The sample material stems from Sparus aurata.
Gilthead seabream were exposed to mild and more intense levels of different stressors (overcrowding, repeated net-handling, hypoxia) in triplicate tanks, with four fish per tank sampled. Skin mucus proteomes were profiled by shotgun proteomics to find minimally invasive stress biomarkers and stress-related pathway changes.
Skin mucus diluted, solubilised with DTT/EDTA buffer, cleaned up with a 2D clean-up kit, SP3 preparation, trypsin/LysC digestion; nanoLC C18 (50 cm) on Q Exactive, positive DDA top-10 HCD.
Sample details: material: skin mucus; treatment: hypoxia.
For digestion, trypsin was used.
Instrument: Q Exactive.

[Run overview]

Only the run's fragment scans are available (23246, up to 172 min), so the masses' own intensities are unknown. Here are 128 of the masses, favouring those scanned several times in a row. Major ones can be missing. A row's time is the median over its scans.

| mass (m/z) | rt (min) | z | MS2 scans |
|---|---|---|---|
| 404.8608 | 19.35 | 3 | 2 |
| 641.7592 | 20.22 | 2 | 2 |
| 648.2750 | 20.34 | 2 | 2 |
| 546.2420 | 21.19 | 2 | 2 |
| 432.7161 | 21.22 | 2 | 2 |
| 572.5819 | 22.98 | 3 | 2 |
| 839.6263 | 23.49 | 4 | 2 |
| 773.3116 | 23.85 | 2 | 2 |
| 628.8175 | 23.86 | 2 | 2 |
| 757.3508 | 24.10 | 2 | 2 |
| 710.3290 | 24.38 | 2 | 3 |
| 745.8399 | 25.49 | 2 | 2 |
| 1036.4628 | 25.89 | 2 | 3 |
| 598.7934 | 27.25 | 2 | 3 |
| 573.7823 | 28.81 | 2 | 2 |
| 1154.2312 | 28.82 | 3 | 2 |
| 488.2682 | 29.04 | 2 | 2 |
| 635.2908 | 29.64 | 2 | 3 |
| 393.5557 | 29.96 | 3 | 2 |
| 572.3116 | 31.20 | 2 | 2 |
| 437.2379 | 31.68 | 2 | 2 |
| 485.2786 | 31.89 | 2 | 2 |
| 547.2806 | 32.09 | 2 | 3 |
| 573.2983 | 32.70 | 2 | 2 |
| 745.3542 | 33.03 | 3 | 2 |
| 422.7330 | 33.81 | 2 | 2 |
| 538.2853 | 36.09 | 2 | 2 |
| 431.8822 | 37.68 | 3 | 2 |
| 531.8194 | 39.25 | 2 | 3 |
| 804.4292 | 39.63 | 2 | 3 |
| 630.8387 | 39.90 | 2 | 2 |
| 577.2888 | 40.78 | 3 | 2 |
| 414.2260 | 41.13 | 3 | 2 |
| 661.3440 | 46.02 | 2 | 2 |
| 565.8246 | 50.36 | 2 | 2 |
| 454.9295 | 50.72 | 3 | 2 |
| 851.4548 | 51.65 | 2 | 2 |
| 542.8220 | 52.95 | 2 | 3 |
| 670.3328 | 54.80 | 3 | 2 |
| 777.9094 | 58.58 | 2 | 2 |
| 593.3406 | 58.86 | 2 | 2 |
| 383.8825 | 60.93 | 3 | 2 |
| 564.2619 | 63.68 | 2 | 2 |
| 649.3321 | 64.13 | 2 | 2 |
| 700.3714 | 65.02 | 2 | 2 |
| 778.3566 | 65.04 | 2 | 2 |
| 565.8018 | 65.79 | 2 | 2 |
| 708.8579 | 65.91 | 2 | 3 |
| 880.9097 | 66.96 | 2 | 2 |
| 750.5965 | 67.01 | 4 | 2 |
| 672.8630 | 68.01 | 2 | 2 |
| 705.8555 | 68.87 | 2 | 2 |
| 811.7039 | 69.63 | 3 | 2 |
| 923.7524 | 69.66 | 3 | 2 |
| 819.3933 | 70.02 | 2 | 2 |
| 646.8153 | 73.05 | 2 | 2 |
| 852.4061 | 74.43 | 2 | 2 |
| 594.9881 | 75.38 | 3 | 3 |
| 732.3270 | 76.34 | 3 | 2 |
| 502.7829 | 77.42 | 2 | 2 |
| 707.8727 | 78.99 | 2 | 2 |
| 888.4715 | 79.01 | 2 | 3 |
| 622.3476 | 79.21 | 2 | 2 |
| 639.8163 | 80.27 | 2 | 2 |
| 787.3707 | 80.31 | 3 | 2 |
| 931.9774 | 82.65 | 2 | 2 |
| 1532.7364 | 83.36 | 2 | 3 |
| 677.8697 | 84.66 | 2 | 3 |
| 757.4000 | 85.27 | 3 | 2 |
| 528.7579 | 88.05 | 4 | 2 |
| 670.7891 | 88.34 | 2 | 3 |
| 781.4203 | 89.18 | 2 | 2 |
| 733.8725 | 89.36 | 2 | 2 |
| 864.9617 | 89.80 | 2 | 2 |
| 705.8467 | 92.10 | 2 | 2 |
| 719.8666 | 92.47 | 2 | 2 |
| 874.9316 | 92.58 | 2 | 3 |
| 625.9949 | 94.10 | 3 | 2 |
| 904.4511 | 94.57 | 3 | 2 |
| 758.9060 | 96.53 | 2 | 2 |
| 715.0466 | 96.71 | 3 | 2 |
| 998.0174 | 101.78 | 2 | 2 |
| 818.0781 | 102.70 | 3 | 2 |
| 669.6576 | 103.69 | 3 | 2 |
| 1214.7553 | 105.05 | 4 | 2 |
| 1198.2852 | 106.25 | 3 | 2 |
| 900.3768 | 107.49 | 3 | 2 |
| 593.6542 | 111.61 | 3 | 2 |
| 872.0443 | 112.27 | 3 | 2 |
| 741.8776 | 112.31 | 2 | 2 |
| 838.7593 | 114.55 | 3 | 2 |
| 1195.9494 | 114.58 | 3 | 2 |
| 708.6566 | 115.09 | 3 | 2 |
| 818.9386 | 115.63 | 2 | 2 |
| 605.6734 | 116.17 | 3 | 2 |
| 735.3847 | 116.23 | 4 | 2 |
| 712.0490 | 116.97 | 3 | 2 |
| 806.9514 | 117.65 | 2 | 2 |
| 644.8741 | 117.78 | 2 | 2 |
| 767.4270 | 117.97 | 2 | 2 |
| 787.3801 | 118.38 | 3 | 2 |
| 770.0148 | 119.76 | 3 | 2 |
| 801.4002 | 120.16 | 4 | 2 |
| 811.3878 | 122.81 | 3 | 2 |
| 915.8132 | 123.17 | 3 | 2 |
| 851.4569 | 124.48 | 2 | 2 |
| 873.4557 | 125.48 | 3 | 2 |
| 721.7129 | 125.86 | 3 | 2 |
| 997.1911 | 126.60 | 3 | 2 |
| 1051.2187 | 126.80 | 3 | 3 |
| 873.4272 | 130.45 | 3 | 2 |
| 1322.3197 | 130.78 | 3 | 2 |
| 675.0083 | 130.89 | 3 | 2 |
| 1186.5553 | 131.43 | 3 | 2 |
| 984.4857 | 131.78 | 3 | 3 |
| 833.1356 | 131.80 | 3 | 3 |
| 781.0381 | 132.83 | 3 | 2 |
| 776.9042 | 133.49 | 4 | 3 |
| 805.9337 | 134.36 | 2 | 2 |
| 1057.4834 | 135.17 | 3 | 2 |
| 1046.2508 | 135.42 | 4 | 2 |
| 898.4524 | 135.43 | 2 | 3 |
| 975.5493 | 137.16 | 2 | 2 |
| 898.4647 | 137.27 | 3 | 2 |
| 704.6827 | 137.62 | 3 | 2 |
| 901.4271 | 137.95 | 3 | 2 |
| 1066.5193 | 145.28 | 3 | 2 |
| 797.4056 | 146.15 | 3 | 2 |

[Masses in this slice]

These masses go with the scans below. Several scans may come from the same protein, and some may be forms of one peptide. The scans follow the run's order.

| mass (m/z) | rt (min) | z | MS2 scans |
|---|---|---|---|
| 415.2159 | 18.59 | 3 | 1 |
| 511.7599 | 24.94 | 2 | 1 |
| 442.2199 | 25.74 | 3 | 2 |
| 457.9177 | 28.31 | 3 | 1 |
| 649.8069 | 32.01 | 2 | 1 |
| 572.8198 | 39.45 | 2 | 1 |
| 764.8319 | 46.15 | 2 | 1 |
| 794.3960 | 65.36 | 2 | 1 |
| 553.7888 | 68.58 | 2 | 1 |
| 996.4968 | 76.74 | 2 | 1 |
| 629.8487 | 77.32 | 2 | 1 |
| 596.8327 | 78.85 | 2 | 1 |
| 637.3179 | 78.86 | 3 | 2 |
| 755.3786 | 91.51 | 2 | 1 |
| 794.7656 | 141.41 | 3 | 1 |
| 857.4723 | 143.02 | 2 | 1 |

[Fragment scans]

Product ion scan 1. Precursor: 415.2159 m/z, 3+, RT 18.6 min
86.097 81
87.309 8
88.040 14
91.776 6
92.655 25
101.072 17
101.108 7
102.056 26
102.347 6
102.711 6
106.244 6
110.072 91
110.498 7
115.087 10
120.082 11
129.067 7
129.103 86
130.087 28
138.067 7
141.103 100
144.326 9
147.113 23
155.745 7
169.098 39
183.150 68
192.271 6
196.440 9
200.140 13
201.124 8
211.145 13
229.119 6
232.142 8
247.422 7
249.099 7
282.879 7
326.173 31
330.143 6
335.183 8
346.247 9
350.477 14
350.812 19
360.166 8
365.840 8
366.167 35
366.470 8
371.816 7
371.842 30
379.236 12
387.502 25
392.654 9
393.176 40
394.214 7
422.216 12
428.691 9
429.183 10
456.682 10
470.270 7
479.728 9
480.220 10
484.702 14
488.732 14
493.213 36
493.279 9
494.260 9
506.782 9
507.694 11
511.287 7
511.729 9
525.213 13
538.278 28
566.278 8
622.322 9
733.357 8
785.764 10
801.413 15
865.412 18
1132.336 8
Possible identities:
1. PAPIDQEM(ox)AKK, probability 0.99
From: Serine--tRNA ligase, cytoplasmic (SARS1, A0A671UBC4)
Annotated peaks: Imm-L/I 86.097, Imm-D 88.040, Imm-Q 101.072, Imm-K 101.108, Imm-E 102.056, y1-H2O 129.103, y1-NH3 130.087, a2 141.103, y1 147.113, b2 169.098, int PID 326.173, y3 346.247, b4 379.236, y4 493.279, b5 494.260, y9(2+) 538.278, b6 622.322, b7-H2O 733.357, y7-CH4SO 801.413, y7 865.412

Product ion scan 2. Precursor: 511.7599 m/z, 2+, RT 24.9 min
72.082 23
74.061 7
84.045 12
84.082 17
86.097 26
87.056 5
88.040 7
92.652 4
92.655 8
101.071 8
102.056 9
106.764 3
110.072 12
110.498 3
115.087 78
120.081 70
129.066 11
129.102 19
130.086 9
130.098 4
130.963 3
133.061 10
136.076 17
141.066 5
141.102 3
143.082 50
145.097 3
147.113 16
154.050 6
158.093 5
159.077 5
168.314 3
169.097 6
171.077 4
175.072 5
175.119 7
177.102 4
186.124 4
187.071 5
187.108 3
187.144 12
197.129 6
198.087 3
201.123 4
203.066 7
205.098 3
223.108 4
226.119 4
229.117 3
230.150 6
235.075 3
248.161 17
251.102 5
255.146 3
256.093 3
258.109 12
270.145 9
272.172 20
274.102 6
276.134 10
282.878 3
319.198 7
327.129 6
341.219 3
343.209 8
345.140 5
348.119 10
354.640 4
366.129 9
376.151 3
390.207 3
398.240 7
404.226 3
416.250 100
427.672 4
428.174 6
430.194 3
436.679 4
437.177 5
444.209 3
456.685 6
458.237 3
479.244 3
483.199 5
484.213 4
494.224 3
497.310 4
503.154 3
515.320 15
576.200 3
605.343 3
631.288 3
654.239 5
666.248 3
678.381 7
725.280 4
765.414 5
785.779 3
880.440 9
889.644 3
Possible identities:
1. AADSYVPATK, probability 0.99
From: Fatty acid synthase (FASN, A0A671VHI1)
Annotated peaks: Imm-V 72.082, Imm-T 74.061, Imm-K-NH3 84.082, Imm-D 88.040, a2 115.087, y1-H2O 129.102, y1-NH3 130.086, Imm-Y 136.076, int PA-CO 141.102, b2 143.082, y1 147.113, int AD-CO 159.077, int PA 169.097, int DS-CO 175.072, int AD 187.071, int VP 197.129, int DS 203.066, int SY-CO 223.108, y2-H2O 230.150, y2 248.161, int SY 251.102, int ADS-H2O 256.093, b3 258.109, int PAT 270.145, int ADS 274.102, y3 319.198, b4-H2O 327.129, b4 345.140, int DSY-H2O 348.119, int DSY 366.129, y4-H2O 398.240, y4 416.250, y5-H2O 497.310, y5 515.320, y6 678.381, y7 765.414, y8 880.440

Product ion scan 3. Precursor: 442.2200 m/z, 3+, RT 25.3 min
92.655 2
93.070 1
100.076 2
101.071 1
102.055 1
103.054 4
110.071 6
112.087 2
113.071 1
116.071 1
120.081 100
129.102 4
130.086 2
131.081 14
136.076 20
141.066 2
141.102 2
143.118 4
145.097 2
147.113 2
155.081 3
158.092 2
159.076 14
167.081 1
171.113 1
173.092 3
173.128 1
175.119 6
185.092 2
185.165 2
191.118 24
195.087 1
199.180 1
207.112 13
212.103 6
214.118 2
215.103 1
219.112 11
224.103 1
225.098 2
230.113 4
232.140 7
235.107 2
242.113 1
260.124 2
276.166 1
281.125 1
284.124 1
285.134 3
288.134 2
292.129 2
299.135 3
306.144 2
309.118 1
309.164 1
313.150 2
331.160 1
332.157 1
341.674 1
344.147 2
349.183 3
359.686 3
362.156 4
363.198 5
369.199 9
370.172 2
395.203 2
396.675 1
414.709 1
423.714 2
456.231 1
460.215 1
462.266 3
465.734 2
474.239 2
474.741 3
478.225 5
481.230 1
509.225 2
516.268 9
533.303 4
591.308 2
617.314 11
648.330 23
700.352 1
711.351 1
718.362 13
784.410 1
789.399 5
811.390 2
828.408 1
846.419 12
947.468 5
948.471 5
Possible identities:
1. SHHFPGEAVSTR, probability 0.95
From: glutamine--fructose-6-phosphate transaminase (isomerizing) (GFPT2, A0A671WFI5)
Annotated peaks: Imm-E 102.055, Imm-H 110.071, Imm-R-NH3 112.087, Imm-F 120.081, y1-NH3 158.092, y1 175.119, b2 225.098, y2 276.166, int PGE 284.124, b6(2+) 332.157, b3-H2O 344.147, b3 362.156, y3 363.198, b7(2+) 396.675, y4 462.266, a4 481.230, b4 509.225, y5 533.303
Probable second peptide in the scan: FASATGATTFHGR/3 at m/z 441.89, with b2 219.112, y2 232.140, b3 306.144, y3 369.199, y4 516.268, y5 617.314, y6 718.362, y7 789.399, y8 846.419, y9 947.468

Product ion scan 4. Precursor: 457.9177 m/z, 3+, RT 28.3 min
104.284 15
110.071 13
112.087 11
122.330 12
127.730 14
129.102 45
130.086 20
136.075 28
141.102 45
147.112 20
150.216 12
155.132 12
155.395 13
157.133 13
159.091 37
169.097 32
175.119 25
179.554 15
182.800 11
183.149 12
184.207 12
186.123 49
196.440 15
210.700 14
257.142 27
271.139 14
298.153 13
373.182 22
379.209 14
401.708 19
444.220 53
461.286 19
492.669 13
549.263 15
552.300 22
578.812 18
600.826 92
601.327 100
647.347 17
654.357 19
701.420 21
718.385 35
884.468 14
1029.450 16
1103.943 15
Possible identities:
1. TDRAPLAADWKK, probability 0.99
From: Phosphatidylinositol transfer protein alpha isoform (PITPNA, A0A671Y6I5)
Annotated peaks: Imm-R-NH3 112.087, y1-H2O 129.102, y1-NH3 130.086, y1 147.112, Imm-W 159.091, b5(2+) 271.139, b3 373.182, b4 444.220, y3 461.286, y5 647.347, b6 654.357, y6 718.385

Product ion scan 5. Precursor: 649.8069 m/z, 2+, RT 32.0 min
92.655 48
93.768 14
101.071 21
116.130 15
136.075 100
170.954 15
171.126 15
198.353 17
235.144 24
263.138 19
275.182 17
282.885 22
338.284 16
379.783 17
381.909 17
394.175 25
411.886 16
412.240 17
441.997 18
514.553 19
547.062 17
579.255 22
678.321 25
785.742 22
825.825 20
Possible identities:
1. LSYQEVGQC(cam)SK, probability 0.90
From: TBC1 domain family member 4 (TBC1D4, A0A671USU1)
Annotated peaks: Imm-Q 101.071, Imm-Y 136.075, y3 394.175, y5 579.255, y6 678.321

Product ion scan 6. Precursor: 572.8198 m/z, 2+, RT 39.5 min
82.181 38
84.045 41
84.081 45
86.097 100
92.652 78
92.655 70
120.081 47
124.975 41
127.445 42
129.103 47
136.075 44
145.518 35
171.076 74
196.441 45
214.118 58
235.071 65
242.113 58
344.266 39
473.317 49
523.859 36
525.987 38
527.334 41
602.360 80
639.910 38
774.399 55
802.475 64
Possible identities:
1. (ac)-AGATSLEAVKR, probability 0.99
From: Tropomyosin 1 (TPM1, A0A671XSG1)
Annotated peaks: Imm-E-H2O 84.045, Imm-K-NH3 84.081, Imm-L/I 86.097, b2 171.076, a3 214.118, b3 242.113, y4 473.317, y5 602.360, y7 802.475

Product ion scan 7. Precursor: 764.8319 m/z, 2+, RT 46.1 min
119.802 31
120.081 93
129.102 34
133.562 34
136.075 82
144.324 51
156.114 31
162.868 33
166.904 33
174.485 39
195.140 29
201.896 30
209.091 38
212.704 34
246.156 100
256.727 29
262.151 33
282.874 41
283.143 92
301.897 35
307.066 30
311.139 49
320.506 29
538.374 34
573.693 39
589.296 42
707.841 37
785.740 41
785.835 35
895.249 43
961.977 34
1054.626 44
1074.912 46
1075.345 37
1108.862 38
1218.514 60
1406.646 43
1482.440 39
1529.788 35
Possible identities:
1. FYEENEQLDDAR, probability 0.90
From: Pre-mRNA-splicing factor SYF1 (XAB2, A0A671XFX3)
Annotated peaks: Imm-F 120.081, Imm-Y 136.075, y2 246.156, a2 283.143, b2 311.139, y5 589.296, y10 1218.514

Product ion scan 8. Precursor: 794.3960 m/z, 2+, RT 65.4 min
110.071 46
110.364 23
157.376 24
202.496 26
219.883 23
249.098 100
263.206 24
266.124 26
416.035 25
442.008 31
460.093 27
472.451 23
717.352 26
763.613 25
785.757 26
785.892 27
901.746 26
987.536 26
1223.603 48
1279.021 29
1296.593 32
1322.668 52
Possible identities:
1. QHVTPEMTEFLQK, probability 0.60
From: Phosphomannomutase (PMM2, A0A671UVY5), if the peptide is right
Annotated peaks: Imm-H 110.071, b2-NH3 249.098, b2 266.124, precursor-NH3(2+) 785.892, y10 1223.603, b11-NH3 1296.593, y11 1322.668

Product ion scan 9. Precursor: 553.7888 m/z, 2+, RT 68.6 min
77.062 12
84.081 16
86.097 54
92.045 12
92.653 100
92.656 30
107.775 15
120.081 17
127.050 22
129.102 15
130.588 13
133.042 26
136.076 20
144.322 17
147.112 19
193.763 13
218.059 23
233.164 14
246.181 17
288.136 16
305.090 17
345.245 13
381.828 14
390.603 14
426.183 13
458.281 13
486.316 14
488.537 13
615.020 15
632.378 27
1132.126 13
Possible identities:
1. C(cam)GSGIVGMVVK, probability 0.99
From: PDZ and LIM domain 1 (elfin) (PDLIM1, A0A671XU00)
Annotated peaks: Imm-K-NH3 84.081, Imm-L/I 86.097, y1-H2O 129.102, a1 133.042, y1 147.112, b2 218.059, y2 246.181, int VGM 288.136, b3 305.090, y3 345.245, y4-H2O 458.281, y6 632.378

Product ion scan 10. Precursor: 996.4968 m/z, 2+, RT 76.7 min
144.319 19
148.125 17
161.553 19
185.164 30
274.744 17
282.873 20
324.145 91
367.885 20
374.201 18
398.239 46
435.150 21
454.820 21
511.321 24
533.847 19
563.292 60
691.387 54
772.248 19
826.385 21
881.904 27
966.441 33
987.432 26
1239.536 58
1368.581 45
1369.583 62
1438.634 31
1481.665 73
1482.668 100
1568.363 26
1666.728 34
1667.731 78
Possible identities:
1. VLQGILETGDC(cam)DKPSGFR, probability 0.90
From: PDZ and LIM domain 1 (elfin) (PDLIM1, A0A671XU00)
Annotated peaks: a2 185.164, b4 398.239, b5 511.321, y5 563.292, y6 691.387, y15(2+) 826.385, y16-NH3(2+) 881.904, y8 966.441, y11 1239.536, y12 1368.581, y12 isotope 1369.583, y13 1481.665, y13 isotope 1482.668

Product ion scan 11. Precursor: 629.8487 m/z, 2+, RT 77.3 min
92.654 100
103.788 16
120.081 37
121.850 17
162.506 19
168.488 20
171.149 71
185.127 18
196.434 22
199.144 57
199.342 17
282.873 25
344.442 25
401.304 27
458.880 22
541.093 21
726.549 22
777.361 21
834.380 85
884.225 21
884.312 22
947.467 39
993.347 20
Possible identities:
1. VVLLGNSWSQR, probability 0.90
From: AIG1-type G domain-containing protein (LOC115581333, A0A671UDH9)
Annotated peaks: a2 171.149, b2 199.144, y6 777.361, y7 834.380, y8 947.467

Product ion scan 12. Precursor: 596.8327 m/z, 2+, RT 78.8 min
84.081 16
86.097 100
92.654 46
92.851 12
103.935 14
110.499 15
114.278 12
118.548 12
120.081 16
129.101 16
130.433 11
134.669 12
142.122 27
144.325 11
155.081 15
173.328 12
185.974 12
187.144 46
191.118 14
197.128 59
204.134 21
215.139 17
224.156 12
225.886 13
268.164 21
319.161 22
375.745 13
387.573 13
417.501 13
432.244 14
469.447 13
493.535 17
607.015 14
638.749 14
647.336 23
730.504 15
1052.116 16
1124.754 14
Possible identities:
1. KADVLAYLDGK, probability 0.90
From: Amine oxidase (AOC3, A0A671UNM2)
Annotated peaks: Imm-K-NH3 84.081, Imm-L/I 86.097, y1-H2O 129.101, y2 204.134, y3 319.161, y4 432.244

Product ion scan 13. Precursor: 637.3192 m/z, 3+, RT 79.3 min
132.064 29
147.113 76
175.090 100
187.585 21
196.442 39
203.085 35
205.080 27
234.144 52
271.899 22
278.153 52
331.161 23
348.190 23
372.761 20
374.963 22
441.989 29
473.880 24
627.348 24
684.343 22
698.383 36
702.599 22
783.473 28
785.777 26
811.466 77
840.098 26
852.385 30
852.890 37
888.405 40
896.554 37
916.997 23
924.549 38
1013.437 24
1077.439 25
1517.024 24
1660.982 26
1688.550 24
Possible identities: none found

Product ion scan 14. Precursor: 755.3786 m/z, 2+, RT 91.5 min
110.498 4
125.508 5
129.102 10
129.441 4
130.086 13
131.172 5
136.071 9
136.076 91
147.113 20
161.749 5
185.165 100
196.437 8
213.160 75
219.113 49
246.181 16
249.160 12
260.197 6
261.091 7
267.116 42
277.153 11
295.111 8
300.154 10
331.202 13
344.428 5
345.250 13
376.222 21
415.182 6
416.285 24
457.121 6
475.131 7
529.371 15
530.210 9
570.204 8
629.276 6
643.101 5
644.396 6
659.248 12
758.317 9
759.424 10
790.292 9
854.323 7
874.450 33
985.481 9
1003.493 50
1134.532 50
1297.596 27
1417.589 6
Possible identities:
1. VLYMEDDDIAVVK, probability 0.99
From: glutamine--fructose-6-phosphate transaminase (isomerizing) (GFPT2, A0A671WFI5)
Annotated peaks: y1-H2O 129.102, y1-NH3 130.086, Imm-Y 136.076, y1 147.113, a2 185.165, b2 213.160, y2 246.181, int LY-CO 249.160, int ME 261.091, int YM-CO 267.116, int LY 277.153, int YM 295.111, int DIA 300.154, y3 345.250, b3 376.222, int DDIA 415.182, y4 416.285, int EDDD 475.131, y5 529.371, y6 644.396, y7 759.424, y8 874.450, y9-H2O 985.481, y9 1003.493, y10 1134.532, y11 1297.596

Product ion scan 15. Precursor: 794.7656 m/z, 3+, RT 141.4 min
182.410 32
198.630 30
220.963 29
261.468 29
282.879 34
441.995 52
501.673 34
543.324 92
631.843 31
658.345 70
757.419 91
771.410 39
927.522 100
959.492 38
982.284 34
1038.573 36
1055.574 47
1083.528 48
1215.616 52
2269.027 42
Possible identities:
1. ERVC(cam)LLQDSLLQGLVDSPALR, probability 0.90
From: Fatty acid synthase (FASN, A0A671VHI1)
Annotated peaks: y5 543.324, b5 658.345, y7 757.419, b6 771.410, y9 927.522, y10-NH3 1038.573, y10 1055.574, b9-H2O 1083.528

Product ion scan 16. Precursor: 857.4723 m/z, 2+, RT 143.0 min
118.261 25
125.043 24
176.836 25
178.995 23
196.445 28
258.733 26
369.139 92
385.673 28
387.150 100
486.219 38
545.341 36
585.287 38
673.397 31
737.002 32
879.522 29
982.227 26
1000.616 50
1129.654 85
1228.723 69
Possible identities:
1. (ac)-ADTGVVETLLQRIEK, probability 0.90
From: Phenylalanine--tRNA ligase alpha subunit (FARSA, A0A671Y4H1)
Annotated peaks: b4-H2O 369.139, b4 387.150, b5 486.219, y4 545.341, b6 585.287, y5 673.397, y8 1000.616, y9 1129.654, y10 1228.723

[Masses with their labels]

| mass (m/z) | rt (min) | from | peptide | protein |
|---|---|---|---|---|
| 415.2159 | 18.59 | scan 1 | PAPIDQEM(ox)AKK | SARS1 |
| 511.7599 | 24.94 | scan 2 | AADSYVPATK | FASN |
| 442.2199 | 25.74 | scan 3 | SHHFPGEAVSTR | GFPT2 |
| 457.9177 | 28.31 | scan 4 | TDRAPLAADWKK | PITPNA |
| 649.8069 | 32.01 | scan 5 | LSYQEVGQC(cam)SK | TBC1D4 |
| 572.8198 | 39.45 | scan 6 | (ac)-AGATSLEAVKR | TPM1 |
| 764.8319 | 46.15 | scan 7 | FYEENEQLDDAR | XAB2 |
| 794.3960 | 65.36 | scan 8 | QHVTPEMTEFLQK (uncertain) | PMM2, if the peptide is right |
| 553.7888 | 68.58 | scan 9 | C(cam)GSGIVGMVVK | PDLIM1 |
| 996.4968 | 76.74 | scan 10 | VLQGILETGDC(cam)DKPSGFR | PDLIM1 |
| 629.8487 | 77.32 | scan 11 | VVLLGNSWSQR | AIG1-type G domain-containing protein (A0A671UDH9) |
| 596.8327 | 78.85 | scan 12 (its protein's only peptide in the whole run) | KADVLAYLDGK | AOC3 (rests on one peptide) |
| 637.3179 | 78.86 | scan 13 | unassigned | - |
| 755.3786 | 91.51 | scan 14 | VLYMEDDDIAVVK | GFPT2 |
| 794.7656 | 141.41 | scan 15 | ERVC(cam)LLQDSLLQGLVDSPALR | FASN |
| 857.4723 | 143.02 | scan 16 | (ac)-ADTGVVETLLQRIEK | FARSA |

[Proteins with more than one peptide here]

- Scans 2 and 15: 2 peptides of Fatty acid synthase (FASN, A0A671VHI1). These scans cover residues 1213-1233 and 2431-2440 of its 2513 residues.
- Scans 3 and 14: 2 peptides of glutamine--fructose-6-phosphate transaminase (isomerizing) (GFPT2, A0A671WFI5). These scans cover residues 191-202 and 277-289 of its 685 residues.
- Scans 9 and 10: 2 peptides of PDZ and LIM domain 1 (elfin) (PDLIM1, A0A671XU00). These scans cover residues 214-231 and 256-266 of its 322 residues.